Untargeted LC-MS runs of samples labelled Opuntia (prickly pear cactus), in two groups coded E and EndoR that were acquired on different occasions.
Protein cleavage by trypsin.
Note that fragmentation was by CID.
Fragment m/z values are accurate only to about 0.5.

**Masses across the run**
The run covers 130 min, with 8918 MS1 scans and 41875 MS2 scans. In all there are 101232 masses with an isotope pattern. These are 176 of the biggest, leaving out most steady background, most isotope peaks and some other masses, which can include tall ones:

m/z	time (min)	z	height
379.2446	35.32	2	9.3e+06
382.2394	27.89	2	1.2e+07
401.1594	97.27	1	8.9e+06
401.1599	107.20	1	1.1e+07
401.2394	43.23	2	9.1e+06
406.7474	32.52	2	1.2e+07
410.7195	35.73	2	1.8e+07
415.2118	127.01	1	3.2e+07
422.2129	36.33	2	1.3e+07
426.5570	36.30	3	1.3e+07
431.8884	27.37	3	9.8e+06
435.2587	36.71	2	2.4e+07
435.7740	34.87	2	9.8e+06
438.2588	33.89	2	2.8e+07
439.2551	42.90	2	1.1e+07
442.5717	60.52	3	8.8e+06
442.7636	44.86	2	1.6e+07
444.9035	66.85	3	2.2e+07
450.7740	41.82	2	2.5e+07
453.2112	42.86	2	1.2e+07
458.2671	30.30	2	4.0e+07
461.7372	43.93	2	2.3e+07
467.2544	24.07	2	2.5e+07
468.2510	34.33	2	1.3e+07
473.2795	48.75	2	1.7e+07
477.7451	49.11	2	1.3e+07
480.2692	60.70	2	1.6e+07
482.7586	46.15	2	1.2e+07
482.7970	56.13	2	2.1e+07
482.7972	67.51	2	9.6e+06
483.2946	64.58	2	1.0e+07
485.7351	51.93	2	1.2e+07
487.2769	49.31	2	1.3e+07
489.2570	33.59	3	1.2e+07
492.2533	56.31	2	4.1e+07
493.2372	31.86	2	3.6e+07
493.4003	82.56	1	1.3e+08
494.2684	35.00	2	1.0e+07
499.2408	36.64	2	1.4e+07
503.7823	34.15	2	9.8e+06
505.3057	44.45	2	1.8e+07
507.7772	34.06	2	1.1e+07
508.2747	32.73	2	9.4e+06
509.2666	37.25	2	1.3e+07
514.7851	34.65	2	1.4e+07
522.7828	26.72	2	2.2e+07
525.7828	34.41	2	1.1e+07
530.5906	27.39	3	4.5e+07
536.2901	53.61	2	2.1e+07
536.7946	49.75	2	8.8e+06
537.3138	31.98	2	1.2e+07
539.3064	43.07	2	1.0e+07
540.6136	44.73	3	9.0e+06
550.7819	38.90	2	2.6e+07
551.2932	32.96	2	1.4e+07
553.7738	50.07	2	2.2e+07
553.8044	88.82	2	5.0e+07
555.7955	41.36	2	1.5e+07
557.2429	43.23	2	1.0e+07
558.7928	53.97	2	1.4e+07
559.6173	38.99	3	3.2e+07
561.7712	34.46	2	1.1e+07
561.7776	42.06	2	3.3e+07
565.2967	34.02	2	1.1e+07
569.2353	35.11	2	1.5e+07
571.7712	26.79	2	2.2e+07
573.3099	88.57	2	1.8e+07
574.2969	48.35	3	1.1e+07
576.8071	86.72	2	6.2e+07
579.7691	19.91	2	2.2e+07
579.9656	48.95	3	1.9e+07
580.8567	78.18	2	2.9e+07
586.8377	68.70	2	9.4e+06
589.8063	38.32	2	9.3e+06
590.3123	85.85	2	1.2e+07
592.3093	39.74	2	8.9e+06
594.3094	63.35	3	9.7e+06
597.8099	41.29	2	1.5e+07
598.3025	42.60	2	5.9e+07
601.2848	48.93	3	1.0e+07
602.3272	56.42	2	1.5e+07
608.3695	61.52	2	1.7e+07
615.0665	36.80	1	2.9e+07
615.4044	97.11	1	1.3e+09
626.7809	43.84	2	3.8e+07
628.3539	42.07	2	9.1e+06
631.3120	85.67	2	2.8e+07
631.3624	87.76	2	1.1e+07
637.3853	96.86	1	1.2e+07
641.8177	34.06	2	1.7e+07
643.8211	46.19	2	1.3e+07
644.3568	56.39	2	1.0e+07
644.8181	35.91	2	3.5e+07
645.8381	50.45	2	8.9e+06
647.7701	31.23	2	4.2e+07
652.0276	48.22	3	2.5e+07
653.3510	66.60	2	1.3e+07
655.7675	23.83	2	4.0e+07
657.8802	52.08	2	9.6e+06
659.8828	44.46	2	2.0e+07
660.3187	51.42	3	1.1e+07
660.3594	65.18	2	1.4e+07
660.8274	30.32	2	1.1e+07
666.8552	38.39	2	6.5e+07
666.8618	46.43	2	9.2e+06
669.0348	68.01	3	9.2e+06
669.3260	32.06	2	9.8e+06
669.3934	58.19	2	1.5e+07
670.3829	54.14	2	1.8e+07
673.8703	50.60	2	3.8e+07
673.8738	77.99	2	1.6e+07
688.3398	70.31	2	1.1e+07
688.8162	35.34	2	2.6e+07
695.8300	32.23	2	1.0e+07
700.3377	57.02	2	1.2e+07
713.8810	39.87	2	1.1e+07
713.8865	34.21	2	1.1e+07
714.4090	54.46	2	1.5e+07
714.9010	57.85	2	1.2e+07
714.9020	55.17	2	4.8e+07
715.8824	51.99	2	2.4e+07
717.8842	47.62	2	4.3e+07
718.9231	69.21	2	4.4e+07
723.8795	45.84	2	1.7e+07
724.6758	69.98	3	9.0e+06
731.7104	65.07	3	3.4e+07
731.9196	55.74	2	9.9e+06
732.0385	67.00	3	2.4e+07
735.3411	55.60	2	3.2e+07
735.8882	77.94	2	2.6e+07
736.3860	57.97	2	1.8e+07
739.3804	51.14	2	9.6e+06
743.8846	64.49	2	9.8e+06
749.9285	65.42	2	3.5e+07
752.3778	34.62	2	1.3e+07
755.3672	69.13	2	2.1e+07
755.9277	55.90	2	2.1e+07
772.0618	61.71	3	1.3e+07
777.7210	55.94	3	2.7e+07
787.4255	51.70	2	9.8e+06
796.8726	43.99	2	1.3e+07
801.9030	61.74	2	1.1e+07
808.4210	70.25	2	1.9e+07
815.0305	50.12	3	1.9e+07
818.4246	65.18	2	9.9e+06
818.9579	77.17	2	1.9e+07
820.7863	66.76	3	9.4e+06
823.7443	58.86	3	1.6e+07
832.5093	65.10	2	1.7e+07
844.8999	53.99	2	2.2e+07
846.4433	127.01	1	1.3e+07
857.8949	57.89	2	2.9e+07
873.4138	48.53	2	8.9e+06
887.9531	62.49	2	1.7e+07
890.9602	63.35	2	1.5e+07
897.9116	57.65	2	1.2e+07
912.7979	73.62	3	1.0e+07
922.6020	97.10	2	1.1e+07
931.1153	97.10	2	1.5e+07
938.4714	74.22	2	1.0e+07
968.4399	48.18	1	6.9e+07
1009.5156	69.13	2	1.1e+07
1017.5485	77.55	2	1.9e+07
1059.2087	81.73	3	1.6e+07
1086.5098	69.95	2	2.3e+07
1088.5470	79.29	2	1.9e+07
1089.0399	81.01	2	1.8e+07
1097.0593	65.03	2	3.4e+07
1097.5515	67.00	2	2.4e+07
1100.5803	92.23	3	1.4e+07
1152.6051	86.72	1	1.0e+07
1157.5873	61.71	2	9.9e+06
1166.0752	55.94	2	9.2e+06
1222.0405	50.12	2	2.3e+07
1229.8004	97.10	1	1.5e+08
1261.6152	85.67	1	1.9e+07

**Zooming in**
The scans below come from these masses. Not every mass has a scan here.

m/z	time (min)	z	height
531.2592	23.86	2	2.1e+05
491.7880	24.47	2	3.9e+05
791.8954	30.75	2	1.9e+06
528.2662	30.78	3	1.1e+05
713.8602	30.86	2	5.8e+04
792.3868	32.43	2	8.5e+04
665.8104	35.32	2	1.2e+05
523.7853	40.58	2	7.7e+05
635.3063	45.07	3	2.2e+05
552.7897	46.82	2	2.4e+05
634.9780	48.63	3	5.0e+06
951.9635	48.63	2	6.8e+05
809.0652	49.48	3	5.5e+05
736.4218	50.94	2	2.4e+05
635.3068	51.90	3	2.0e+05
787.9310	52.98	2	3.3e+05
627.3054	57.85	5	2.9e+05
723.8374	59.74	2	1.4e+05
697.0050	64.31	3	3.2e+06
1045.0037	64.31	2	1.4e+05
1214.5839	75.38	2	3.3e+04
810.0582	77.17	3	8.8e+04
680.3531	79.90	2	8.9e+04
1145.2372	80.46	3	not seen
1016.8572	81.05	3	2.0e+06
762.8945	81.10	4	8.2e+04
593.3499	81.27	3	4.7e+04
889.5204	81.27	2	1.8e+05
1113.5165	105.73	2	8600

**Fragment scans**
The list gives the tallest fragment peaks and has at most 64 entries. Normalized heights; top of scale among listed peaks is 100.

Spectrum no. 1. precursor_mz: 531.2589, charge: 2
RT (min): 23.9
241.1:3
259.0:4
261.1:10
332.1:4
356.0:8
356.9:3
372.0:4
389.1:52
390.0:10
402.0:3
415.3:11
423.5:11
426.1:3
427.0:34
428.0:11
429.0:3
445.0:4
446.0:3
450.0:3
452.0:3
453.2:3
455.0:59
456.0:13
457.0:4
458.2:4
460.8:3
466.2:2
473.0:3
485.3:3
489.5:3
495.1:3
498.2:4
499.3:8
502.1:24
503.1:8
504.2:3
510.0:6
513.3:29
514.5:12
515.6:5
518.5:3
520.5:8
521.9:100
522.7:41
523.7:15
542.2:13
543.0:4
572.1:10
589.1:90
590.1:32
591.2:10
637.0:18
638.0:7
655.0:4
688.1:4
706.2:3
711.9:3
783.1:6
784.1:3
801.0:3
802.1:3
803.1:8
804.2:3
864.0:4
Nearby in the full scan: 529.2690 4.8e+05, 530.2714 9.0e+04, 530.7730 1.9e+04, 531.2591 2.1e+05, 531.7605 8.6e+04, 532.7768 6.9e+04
Fragment matches:
ion	m/z
y2 +NK	261.1
y3 +A	332.1
y4 +G	389.1
y5 +L	502.1
y6 +S	589.1
b2 +EE	259.0
b4 +DV	473.0
y4-NH3	372.0
y6-NH3	572.1
b2-H2O	241.1
b3-H2O	356.0
b4-H2O	455.0
b5-H2O	542.2
b8-H2O	783.1
a4	445.0
precursor-H2O^2+	521.9
y4 iso1	390.0
b4-H2O iso1	456.0
y5 iso1	503.1
b5-H2O iso1	543.0
y6 iso1	590.1
b8-H2O iso1	784.1
Top hit: EEDVSLGANK
Estimated probability: 99%

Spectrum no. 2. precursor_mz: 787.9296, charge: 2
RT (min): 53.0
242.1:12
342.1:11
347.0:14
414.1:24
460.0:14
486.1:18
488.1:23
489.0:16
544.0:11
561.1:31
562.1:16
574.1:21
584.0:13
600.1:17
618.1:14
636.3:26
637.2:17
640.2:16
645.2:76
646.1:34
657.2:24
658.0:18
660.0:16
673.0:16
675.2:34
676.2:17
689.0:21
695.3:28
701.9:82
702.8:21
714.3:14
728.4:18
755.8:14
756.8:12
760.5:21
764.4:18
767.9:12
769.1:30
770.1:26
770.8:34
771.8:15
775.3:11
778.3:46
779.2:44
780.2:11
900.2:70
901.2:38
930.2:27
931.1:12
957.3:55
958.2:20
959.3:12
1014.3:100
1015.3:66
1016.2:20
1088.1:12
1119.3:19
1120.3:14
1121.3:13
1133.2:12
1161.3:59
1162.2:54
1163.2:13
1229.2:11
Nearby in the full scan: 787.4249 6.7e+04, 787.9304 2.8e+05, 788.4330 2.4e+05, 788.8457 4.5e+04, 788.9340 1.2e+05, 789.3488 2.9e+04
Fragment matches:
ion	m/z
y3 +TVK	347.0
y4 +L	460.0
y5 +N	574.1
y6 +A	645.2
y9 +PSA	900.2
y10 +G	957.3
y11 +G	1014.3
y12 +F	1161.3
y14^2+ +LQ	701.9
b4	414.1
b5 +F	561.1
b6 +G	618.1
b7 +G	675.2
b10 +PSA	930.2
b5-NH3	544.0
b6-H2O	600.1
y6 iso1	646.1
b7 iso1	676.2
y9 iso1	901.2
b10 iso1	931.1
y10 iso1	958.2
y11 iso1	1015.3
y12 iso1	1162.2
Top hit: TALQFGGPSAANLTVK
Estimated probability: 99%

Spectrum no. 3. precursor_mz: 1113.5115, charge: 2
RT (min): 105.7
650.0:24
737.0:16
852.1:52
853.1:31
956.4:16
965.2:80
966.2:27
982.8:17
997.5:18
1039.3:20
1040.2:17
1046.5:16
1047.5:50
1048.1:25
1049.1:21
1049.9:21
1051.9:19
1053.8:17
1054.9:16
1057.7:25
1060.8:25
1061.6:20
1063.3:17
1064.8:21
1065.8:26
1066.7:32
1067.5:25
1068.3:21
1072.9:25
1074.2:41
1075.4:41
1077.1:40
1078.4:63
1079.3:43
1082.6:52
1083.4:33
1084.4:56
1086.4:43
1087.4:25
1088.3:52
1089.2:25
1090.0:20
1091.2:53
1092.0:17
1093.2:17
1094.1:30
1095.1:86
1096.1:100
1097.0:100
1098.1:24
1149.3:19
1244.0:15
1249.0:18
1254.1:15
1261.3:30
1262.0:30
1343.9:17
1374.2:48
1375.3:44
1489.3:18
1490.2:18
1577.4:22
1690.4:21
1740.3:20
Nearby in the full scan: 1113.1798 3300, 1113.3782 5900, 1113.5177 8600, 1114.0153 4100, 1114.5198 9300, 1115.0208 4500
Fragment matches:
ion	m/z
y9	965.2
y10 +L	1078.4
y11 +A	1149.3
b5	650.0
b6 +S	737.0
b7 +D	852.1
b9 +PQ	1077.1
b11 +AL	1261.3
b7 iso1	853.1
y9 iso1	966.2
y10 iso1	1079.3
Top hit: NQEDYSDPQALSDLLGSLFN
Estimated probability: 40%
Other possibilities: none of these (60%)

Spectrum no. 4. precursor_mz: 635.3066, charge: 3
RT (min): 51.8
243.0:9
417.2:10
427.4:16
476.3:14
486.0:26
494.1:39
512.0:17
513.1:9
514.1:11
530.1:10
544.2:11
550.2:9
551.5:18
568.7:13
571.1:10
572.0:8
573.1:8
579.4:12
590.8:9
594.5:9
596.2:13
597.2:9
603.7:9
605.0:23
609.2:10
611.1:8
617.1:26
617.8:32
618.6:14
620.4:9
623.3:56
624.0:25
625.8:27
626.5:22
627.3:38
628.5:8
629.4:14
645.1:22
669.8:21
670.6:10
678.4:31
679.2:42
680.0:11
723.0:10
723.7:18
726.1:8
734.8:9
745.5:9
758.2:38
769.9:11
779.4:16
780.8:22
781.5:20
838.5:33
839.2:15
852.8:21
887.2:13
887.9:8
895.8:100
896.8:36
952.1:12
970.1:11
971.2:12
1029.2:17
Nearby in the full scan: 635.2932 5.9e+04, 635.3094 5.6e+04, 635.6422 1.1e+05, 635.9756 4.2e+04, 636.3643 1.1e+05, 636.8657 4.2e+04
Fragment matches:
ion	m/z
y6	596.2
y14^2+	723.7
y15^2+ +D	780.8
y16^2+ +D	838.5
y17^2+ +N(deam)	895.8
b6	617.1
b8^2+ +VH	427.4
precursor-H2O^3+	629.4
Top hit: LN(deam)DDGTVHVLNETFSGGK
Estimated probability: 95%

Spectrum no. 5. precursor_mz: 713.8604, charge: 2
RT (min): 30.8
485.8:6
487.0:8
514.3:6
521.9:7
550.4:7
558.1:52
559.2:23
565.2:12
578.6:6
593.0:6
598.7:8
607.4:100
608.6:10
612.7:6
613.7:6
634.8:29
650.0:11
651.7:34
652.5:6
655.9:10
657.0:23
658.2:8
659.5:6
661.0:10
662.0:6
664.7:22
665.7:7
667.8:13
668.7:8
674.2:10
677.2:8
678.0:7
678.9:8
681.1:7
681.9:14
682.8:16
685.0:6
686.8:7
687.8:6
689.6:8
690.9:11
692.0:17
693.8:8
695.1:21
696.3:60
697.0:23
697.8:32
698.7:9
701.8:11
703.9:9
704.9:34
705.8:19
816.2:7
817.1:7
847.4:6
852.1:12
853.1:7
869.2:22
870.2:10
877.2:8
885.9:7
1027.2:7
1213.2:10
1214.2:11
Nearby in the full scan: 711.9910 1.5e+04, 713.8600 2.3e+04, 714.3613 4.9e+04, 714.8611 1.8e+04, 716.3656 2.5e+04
Fragment matches:
ion	m/z
y5	558.1
y11^2+	578.6
y12 +G	1213.2
y12^2+	607.4
b9	869.2
b7-NH3	593.0
y6 or y13^2+	657.0
precursor-H2O^2+	704.9
y5 iso1	559.2
b9 iso1	870.2
Top hit: NVGGGPQC(cam)VPNVTK
Estimated probability: 99%

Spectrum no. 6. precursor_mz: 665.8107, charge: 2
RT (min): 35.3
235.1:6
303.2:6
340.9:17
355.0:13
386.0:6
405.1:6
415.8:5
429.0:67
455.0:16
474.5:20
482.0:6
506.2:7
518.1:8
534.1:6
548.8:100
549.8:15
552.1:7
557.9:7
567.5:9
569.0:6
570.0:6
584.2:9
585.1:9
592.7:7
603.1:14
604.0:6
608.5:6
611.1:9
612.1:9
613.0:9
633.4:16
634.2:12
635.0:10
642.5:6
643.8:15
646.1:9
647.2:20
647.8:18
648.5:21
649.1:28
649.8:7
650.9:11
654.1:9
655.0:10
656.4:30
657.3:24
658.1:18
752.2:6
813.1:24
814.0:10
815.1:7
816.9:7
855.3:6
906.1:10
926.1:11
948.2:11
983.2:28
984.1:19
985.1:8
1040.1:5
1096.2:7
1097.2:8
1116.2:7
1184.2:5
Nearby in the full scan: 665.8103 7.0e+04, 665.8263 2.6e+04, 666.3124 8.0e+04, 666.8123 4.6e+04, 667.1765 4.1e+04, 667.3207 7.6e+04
Fragment matches:
ion	m/z
y5	552.1
y7 +M(ox)N	813.1
y8 +L	926.1
y9 +G	983.2
y10 +L	1096.2
y10^2+	548.8
y11^2+ +A	584.2
b2 +YA	235.1
b4 +LG	405.1
b5 +L	518.1
b9	1040.1
b11 +SG	1184.2
y5-H2O	534.1
y6-NH3	649.1
b6-H2O	647.2
y7 iso1	814.0
y9 iso1	984.1
Top hit: YALGLM(ox)NC(cam)TSGK
Estimated probability: 99%

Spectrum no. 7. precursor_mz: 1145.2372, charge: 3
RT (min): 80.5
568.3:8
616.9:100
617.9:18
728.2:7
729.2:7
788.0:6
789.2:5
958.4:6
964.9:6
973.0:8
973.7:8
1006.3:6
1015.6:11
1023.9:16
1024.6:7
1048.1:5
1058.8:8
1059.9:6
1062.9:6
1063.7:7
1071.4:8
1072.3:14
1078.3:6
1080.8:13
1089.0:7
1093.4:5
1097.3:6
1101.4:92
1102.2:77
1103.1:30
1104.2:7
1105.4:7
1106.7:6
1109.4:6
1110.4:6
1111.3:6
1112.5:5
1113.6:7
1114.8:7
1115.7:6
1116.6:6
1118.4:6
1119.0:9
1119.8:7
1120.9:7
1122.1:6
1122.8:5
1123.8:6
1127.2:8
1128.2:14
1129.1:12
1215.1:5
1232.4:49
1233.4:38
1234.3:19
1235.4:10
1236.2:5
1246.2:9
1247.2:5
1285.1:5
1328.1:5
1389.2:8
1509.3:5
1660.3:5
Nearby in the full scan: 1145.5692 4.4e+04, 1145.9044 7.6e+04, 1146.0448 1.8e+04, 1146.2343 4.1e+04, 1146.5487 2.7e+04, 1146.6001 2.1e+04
Fragment matches:
ion	m/z
y12^2+	568.3
y13 +P	1232.4
y13^2+	616.9
y16^2+ +ENV	788.0
y20^2+	1023.9
y28^2+	1509.3
b19^2+	1101.4
y13 iso1	1233.4
Top hit: GYPVWADPNC(cam)VEPFLNENVPPPAAAPSIVNAK
Estimated probability: 60%
Other possibilities: none of these (40%)

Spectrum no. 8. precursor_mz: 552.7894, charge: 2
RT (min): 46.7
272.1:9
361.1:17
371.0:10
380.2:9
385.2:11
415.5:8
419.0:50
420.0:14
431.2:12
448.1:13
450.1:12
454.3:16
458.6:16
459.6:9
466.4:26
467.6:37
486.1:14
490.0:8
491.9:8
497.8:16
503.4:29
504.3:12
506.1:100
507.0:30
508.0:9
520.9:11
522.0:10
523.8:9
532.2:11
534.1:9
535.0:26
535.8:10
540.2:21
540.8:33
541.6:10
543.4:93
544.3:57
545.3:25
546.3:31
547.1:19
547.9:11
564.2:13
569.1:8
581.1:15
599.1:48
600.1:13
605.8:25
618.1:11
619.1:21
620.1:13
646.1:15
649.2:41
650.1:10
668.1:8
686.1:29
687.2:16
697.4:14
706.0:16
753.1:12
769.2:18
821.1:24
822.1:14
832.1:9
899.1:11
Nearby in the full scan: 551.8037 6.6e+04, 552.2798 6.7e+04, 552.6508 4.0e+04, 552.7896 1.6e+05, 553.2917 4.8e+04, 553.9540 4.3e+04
Fragment matches:
ion	m/z
y3 +PM(ox)R	419.0
y4 +S	506.1
y5 +L	619.1
y6 +S	706.0
y7 +D	821.1
y8^2+ +I	467.6
b5	486.1
b6 +L	599.1
b7 +S	686.1
b6-H2O	581.1
b7-H2O	668.1
a4	371.0
precursor-H2O^2+	543.4
y3 iso1	420.0
y4 iso1	507.0
b6 iso1	600.1
b7 iso1	687.2
y7 iso1	822.1
Top hit: GLIDSLSPM(ox)R
Estimated probability: 99%

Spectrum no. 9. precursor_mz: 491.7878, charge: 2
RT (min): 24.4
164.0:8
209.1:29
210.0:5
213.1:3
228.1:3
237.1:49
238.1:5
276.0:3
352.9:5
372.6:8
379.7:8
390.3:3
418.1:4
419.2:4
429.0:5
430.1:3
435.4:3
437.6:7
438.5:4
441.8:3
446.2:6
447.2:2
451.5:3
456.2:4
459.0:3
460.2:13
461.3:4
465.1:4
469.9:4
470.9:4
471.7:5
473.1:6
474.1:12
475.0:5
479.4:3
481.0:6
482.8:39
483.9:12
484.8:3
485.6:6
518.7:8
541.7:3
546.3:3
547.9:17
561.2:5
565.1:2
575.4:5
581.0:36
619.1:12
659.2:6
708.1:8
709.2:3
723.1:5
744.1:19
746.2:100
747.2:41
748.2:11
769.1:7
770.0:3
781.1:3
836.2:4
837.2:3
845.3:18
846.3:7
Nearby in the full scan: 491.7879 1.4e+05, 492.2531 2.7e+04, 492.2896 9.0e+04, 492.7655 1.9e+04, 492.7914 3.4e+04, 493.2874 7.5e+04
Fragment matches:
ion	m/z
y4	418.1
y5 +Q	546.3
y6 +L	659.2
y7 +S	746.2
y8 +V	845.3
b2 +HV	237.1
b5 +SLQ	565.1
b7 +TG	723.1
b8 +L	836.2
a2	209.1
precursor-H2O^2+	482.8
y7 iso1	747.2
y8 iso1	846.3
Top hit: HVSLQTGLK
Estimated probability: 99%

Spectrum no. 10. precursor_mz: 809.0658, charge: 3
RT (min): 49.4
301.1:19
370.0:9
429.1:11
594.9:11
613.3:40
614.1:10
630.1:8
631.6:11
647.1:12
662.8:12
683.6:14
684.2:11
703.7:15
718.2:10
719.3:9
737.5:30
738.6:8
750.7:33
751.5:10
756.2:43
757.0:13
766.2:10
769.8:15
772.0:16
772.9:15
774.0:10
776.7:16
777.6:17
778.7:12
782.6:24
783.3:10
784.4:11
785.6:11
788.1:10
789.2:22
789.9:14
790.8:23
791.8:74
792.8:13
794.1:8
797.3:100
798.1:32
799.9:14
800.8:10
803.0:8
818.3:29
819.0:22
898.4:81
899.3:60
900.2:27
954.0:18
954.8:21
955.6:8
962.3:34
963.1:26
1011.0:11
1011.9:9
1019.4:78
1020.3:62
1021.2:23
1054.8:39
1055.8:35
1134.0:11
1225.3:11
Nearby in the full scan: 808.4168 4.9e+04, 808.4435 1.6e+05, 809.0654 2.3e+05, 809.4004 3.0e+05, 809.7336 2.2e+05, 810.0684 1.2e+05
Fragment matches:
ion	m/z
y3 +PGK	301.1
y4 +K	429.1
y12^2+	613.3
y13^2+ +V	662.8
y16^2+ +PTI	818.3
y17^2+ +C(cam)	898.4
y18^2+ +Q	962.3
y19^2+ +N	1019.4
y20^2+ +A	1054.8
y22^2+ +GT	1134.0
b16^2+	766.2
Top hit: GTGTANQC(cam)PTIVGGTDTFAFKPGK
Estimated probability: 99%

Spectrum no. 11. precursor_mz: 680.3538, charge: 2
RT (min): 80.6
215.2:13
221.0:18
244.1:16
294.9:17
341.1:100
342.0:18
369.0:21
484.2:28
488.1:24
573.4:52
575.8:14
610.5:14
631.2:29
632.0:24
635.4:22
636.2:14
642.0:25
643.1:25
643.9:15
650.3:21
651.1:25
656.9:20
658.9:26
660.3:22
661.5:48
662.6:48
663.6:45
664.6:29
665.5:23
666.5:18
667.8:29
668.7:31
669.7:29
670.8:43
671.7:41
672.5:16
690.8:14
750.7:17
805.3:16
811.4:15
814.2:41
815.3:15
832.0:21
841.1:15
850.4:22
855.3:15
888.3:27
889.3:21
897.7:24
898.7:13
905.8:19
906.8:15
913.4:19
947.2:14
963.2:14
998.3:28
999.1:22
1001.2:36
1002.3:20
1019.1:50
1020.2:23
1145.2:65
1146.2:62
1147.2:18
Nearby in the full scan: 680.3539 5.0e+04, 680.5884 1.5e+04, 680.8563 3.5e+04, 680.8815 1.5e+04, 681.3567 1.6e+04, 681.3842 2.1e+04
Fragment matches:
ion	m/z
y2 +PK	244.1
y3 +P	341.1
y4 +F	488.1
y8	998.3
y9 +F	1145.2
y9^2+	573.4
b2 +TL	215.2
b8	1019.1
b8-H2O	1001.2
y8 iso1	999.1
b8-H2O iso1	1002.3
b8 iso1	1020.2
Top hit: TLFSFEFFPPK
Estimated probability: 98%

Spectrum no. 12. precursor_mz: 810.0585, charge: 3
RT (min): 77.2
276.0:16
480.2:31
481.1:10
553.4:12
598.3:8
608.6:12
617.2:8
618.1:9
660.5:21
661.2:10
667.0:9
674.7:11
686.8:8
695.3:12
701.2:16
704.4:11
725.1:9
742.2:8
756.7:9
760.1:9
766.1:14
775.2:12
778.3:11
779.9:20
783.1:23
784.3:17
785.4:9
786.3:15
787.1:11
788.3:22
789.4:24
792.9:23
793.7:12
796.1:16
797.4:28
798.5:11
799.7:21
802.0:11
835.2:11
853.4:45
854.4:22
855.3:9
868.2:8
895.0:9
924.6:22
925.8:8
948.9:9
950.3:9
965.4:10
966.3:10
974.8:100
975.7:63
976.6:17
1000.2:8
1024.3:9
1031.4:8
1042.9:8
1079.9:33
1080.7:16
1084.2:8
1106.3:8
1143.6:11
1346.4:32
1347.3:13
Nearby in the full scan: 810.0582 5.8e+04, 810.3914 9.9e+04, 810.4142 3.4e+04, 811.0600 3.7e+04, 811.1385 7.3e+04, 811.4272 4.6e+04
Fragment matches:
ion	m/z
y6	618.1
y8 +GL	788.3
y14^2+	797.4
y18^2+	974.8
y19^2+ +L	1031.4
y20^2+ +P	1079.9
b5	480.2
b9	835.2
b10 +D	950.3
b14^2+	756.7
b21^2+	1084.2
b5 iso1	481.1
Top hit: GLVPLPGSNDESWC(cam)QGLDGLASR
Estimated probability: 90%

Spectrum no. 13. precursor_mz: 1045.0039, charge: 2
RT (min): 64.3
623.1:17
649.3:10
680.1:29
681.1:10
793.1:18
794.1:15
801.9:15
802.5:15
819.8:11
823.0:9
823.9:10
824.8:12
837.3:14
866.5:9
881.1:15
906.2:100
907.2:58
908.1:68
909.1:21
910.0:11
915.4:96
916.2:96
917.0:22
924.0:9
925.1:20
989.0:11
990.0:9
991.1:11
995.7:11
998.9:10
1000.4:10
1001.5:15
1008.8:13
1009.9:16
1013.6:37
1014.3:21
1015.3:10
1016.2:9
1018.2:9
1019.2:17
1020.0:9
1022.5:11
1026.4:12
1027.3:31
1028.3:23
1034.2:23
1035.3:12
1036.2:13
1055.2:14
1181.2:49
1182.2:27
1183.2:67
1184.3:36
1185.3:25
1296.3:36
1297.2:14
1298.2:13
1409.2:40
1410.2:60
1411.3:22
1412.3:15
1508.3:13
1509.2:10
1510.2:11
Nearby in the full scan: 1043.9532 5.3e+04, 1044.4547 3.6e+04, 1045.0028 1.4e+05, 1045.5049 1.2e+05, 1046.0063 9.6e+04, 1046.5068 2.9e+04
Fragment matches:
ion	m/z
y5	623.1
y8 +PGE	906.2
y9 +Q	1034.2
y10 +F	1181.2
y11 +D	1296.3
y12 +L	1409.2
y16^2+	915.4
b6	680.1
b7 +L	793.1
b8 +D	908.1
b9 +F	1055.2
b10 +Q	1183.2
b6 iso1	681.1
y8 iso1	907.2
b8 iso1	909.1
y9 iso1	1035.3
y10 iso1	1182.2
b10 iso1	1184.3
y11 iso1	1297.2
Top hit: VC(cam)PSHVLDFQPGEAFMVR
Estimated probability: 99%

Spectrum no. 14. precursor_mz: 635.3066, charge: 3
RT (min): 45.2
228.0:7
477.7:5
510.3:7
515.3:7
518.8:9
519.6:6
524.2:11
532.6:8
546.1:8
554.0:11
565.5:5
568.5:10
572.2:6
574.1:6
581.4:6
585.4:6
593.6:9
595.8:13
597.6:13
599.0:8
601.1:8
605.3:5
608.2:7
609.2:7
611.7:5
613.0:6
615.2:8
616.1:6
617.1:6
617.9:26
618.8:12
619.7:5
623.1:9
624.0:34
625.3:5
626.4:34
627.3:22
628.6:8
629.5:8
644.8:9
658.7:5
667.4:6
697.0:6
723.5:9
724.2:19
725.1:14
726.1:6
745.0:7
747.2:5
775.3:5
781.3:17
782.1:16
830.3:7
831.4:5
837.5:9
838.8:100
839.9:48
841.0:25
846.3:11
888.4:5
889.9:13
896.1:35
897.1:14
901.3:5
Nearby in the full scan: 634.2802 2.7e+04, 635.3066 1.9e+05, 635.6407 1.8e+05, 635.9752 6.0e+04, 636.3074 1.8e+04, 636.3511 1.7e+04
The same precursor as scan 4, but 7 min earlier. A modification may sit on another residue here, which would move the fragments between the two sites. The peaks in common include that scan's y14^2+, y16^2+ and y17^2+.
Fragment matches:
ion	m/z
y11^2+	595.8
y12^2+ +V	644.8
y14^2+ +GT	724.2
y15^2+ +D	781.3
y16^2+ +D	838.8
y17^2+ +N	896.1
b2 +LN	228.0
b5 +DDG	515.3
Top hit: LNDDGTVHVLN(deam)ETFSGGK
Estimated probability: 80%
Other possibilities: none of these (20%)

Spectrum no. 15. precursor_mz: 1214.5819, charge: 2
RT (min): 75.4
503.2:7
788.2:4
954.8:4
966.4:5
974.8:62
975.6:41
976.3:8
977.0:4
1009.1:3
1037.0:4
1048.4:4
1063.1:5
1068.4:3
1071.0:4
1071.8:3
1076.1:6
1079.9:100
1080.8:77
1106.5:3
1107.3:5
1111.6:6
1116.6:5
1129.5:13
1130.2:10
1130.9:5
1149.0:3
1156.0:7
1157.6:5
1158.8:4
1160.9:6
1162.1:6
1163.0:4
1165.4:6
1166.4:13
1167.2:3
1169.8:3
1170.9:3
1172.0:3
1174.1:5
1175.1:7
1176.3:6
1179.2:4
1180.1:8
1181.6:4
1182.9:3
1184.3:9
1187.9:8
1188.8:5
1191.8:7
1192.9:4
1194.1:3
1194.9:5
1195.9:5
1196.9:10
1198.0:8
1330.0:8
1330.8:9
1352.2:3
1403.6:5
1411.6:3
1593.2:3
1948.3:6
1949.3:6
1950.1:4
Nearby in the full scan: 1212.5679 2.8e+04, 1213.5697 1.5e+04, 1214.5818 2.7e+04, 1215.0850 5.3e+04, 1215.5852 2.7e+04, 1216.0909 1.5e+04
Fragment matches:
ion	m/z
y5	503.2
y18^2+	974.8
y20^2+ +PL	1079.9
y21^2+ +V	1129.5
b12	1166.4
b12 iso1	1167.2
Top hit: GLVPLPGSNDESWC(cam)QGLDGLASR
Estimated probability: 90%

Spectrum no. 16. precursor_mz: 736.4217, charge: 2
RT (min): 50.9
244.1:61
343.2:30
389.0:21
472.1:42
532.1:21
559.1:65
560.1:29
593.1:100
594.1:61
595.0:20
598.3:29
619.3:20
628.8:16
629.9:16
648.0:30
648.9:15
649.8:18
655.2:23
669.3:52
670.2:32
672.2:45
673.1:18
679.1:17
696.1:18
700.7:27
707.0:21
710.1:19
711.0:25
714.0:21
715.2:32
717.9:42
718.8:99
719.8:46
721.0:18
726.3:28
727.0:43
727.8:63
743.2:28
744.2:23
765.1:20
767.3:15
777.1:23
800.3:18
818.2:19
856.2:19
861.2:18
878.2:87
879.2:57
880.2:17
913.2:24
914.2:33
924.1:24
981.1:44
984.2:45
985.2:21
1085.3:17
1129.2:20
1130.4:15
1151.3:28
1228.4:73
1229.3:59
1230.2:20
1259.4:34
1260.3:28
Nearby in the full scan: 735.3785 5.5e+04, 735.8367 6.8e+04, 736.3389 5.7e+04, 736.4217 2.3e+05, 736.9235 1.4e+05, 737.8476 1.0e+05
Fragment matches:
ion	m/z
y2 +PK	244.1
y3 +V	343.2
y4 +E	472.1
y5 +S	559.1
y6 +L	672.2
y7 +A	743.2
y8 +L	856.2
y10 +GA	984.2
y11 +T	1085.3
y13 +SS	1259.4
b9	800.3
b10 +L	913.2
b12 +SE	1129.2
b13 +V	1228.4
y6-NH3	655.2
y7-NH3	726.3
b7-H2O	598.3
precursor-H2O^2+	727.0
y5 iso1	560.1
y6 iso1	673.1
y10 iso1	985.2
b12 iso1	1130.4
b13 iso1	1229.3
y13 iso1	1260.3
Top hit: IVSSTGALALSEVPK
Estimated probability: 99%

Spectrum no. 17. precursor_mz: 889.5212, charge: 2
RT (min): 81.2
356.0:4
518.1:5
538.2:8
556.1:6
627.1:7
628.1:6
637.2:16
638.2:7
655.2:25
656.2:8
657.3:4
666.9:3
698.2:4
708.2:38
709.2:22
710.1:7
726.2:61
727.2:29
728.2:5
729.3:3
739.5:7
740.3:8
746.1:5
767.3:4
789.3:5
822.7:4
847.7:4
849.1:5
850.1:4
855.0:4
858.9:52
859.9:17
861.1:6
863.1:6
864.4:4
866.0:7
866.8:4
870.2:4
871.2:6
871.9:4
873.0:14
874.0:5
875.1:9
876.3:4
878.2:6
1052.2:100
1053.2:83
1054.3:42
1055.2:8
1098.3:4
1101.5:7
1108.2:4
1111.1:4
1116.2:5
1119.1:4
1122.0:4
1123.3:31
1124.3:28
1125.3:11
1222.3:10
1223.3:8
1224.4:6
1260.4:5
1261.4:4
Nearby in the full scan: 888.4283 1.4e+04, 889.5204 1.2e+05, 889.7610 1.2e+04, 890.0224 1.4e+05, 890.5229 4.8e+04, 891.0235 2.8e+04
Fragment matches:
ion	m/z
y4	518.1
y9	1052.2
y10 +A	1123.3
y11 +V	1222.3
b5	556.1
b6 +V	655.2
b7 +A	726.2
b12	1260.4
b5-H2O	538.2
b6-H2O	637.2
b7-H2O	708.2
a6	627.1
a7	698.2
b6-H2O iso1	638.2
b6 iso1	656.2
b7-H2O iso1	709.2
b7 iso1	727.2
y9 iso1	1053.2
y11 iso1	1223.3
b12 iso1	1261.4
Top hit: TVLELVAPPQLVEELK
Estimated probability: 90%

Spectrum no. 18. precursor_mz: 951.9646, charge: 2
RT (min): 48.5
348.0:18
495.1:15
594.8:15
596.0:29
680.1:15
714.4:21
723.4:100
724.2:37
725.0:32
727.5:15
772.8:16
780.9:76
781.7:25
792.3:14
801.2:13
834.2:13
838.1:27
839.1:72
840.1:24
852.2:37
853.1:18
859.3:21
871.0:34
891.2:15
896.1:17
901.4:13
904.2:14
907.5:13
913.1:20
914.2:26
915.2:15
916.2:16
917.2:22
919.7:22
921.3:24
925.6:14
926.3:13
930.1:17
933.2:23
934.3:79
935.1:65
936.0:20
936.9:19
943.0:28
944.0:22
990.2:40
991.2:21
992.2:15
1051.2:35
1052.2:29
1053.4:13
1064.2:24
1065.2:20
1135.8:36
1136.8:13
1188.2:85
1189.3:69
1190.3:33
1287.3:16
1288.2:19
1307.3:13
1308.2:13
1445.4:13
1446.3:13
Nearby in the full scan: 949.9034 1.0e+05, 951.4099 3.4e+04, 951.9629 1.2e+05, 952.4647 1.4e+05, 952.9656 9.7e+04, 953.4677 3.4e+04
Against scan 4, the neutral mass is about 0.98 Da lighter. Shared peaks include scan 4's y6, y14^2+, y15^2+ and y16^2+.
Fragment matches:
ion	m/z
y4	348.0
y5 +F	495.1
y6 +T	596.0
y8 +NE	839.1
y10 +VL	1051.2
y11 +H	1188.2
y11^2+	594.8
y12 +V	1287.3
y14 +GT	1445.4
y14^2+	723.4
y15^2+ +D	780.9
y16^2+ +D	838.1
b8	852.2
b10 +VL	1064.2
b12 +NE	1307.3
b9-H2O	933.2
precursor-H2O^2+	943.0
y8 iso1	840.1
b8 iso1	853.1
y10 iso1	1052.2
b10 iso1	1065.2
y11 iso1	1189.3
b12 iso1	1308.2
y14 iso1	1446.3
Top hit: LNDDGTVHVLNETFSGGK
Estimated probability: 99%

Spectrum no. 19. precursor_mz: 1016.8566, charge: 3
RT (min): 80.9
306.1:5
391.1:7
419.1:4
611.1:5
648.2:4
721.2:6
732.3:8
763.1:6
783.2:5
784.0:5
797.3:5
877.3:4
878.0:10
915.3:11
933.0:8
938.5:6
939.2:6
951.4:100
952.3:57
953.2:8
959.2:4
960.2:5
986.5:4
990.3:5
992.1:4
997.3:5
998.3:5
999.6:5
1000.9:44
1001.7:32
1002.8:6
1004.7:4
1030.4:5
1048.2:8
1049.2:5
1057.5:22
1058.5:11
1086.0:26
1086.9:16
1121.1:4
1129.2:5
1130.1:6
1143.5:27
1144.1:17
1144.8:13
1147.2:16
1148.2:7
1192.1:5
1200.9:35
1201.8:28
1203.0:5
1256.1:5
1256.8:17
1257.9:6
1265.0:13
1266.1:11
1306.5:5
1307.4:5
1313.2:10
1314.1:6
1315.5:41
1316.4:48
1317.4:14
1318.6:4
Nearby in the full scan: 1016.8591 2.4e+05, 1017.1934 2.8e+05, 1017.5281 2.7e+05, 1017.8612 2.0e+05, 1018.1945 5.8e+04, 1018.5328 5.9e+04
Fragment matches:
ion	m/z
y5	611.1
y7 +GD	783.2
y17^2+	951.4
y18^2+ +V	1000.9
y19^2+ +L	1057.5
y20^2+ +G	1086.0
y21^2+ +N(deam)	1143.5
y22^2+ +D	1200.9
y23^2+ +Q	1265.0
y24^2+ +T	1315.5
b4	419.1
b6 +TQ	648.2
b7 +D	763.1
b8 +N(deam)	878.0
b10 +GL	1048.2
b11 +V	1147.2
b25^2+	1316.4
b11-H2O	1129.2
b10 iso1	1049.2
b11 iso1	1148.2
Top hit: YAAITQDN(deam)GLVPIVEPEILLDGDHGIER
Estimated probability: 95%

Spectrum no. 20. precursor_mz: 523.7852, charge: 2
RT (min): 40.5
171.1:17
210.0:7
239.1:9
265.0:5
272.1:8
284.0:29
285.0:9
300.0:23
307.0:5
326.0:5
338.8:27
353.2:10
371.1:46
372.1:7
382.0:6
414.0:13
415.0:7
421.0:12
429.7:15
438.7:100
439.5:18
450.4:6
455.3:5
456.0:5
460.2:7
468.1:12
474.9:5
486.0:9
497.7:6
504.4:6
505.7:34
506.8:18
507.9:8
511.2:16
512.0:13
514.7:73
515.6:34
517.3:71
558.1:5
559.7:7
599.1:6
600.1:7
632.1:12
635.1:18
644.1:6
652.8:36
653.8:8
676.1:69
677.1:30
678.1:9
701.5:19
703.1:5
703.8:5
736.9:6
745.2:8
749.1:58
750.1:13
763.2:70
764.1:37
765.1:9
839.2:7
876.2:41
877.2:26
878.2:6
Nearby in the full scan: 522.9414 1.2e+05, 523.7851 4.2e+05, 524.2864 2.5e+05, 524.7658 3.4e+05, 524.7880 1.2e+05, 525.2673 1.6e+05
Fragment matches:
ion	m/z
y5	676.1
y5^2+	338.8
y6 +S	763.2
y6^2+	382.0
y7 +L	876.2
y7^2+	438.7
b2 +AV	171.1
b3 +L	284.0
b4 +S	371.1
b5 +P	468.1
y6-H2O	745.2
b4-H2O	353.2
precursor-H2O^2+	514.7
b4 iso1	372.1
y5 iso1	677.1
y6 iso1	764.1
y7 iso1	877.2
Top hit: AVLSPEQFR
Estimated probability: 60%
Other possibilities: none of these (40%)

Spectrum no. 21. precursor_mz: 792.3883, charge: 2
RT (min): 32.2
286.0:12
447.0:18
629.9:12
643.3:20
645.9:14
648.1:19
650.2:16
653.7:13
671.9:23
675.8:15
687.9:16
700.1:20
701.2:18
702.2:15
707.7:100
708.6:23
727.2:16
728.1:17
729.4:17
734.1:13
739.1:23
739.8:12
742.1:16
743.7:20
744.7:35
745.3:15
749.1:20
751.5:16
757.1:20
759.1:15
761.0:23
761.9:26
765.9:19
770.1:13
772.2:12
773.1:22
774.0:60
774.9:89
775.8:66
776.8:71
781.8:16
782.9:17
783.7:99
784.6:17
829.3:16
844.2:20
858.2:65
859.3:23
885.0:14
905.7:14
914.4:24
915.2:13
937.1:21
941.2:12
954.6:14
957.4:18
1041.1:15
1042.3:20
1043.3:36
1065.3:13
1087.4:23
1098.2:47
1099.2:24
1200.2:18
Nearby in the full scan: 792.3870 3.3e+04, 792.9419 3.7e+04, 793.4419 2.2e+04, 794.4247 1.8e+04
Fragment matches:
ion	m/z
y6	643.3
y8 +EG	829.3
y11 +GPN(deam)	1098.2
y14^2+ +DVT	707.7
y15^2+ +V	757.1
b3 +AVD	286.0
precursor-H2O^2+	783.7
y11 iso1	1099.2
Top hit: AVDVTGPN(deam)EGPVQGSR
Estimated probability: 95%

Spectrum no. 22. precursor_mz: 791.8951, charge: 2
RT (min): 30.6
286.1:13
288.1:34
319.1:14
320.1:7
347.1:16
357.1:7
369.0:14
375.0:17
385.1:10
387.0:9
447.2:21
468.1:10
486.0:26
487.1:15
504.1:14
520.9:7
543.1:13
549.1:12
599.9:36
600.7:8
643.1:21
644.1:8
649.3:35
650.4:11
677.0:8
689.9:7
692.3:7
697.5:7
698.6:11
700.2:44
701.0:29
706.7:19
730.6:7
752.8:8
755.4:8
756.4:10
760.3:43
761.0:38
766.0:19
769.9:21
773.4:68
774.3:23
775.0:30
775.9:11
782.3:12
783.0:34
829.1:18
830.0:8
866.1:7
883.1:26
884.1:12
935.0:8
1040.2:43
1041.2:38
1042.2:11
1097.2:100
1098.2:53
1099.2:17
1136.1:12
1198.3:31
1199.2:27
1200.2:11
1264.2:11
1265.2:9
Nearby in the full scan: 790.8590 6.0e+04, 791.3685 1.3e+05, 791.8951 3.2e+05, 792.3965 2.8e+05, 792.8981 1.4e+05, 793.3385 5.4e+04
Compared with scan 21, this peptide measures about 0.99 Da lighter. Recurring here: scan 21's b3, y6 and y8.
Fragment matches:
ion	m/z
y3 +GSR	319.1
y4 +Q	447.2
y6 +PV	643.1
y7 +G	700.2
y8 +E	829.1
y10 +PN	1040.2
y10^2+	520.9
y11 +G	1097.2
y11^2+	549.1
y12 +T	1198.3
y12^2+	599.9
y13^2+ +V	649.3
y14^2+ +D	706.7
y15^2+ +V	756.4
b3 +AVD	286.1
b4 +V	385.1
b5 +T	486.0
b6 +G	543.1
b9 +PNE	883.1
b12 +GPV	1136.1
b13 +Q	1264.2
y14-H2O^2+	697.5
b5-H2O	468.1
b9-NH3	866.1
a4	357.1
precursor-H2O^2+	783.0
y6 iso1	644.1
y8 iso1	830.0
b9 iso1	884.1
y11 iso1	1098.2
y12 iso1	1199.2
b13 iso1	1265.2
Top hit: AVDVTGPNEGPVQGSR
Estimated probability: 99%

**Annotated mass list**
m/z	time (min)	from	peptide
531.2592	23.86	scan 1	EEDVSLGANK
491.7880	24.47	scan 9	HVSLQTGLK
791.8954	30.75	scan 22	AVDVTGPNEGPVQGSR
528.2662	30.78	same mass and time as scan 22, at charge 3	AVDVTGPNEGPVQGSR
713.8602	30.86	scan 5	NVGGGPQC(cam)VPNVTK
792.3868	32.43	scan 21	AVDVTGPN(deam)EGPVQGSR
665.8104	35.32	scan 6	YALGLM(ox)NC(cam)TSGK
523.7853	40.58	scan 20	AVLSPEQFR (uncertain)
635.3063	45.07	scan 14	LNDDGTVHVLN(deam)ETFSGGK (uncertain)
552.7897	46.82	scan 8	GLIDSLSPM(ox)R
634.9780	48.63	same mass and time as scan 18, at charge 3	LNDDGTVHVLNETFSGGK
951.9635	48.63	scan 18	LNDDGTVHVLNETFSGGK
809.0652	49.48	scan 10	GTGTANQC(cam)PTIVGGTDTFAFKPGK
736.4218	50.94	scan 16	IVSSTGALALSEVPK
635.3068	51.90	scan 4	LN(deam)DDGTVHVLNETFSGGK
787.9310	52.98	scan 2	TALQFGGPSAANLTVK
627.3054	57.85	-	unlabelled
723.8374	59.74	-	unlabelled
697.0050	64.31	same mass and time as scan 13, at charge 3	VC(cam)PSHVLDFQPGEAFMVR
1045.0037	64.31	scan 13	VC(cam)PSHVLDFQPGEAFMVR
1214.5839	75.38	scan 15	GLVPLPGSNDESWC(cam)QGLDGLASR
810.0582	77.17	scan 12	GLVPLPGSNDESWC(cam)QGLDGLASR
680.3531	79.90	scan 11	TLFSFEFFPPK
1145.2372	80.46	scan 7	GYPVWADPNC(cam)VEPFLNENVPPPAAAPSIVNAK (uncertain)
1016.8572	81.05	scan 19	YAAITQDN(deam)GLVPIVEPEILLDGDHGIER
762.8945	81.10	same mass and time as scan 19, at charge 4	YAAITQDN(deam)GLVPIVEPEILLDGDHGIER
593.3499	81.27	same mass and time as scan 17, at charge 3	TVLELVAPPQLVEELK
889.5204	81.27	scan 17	TVLELVAPPQLVEELK
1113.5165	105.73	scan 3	NQEDYSDPQALSDLLGSLFN (only a guess)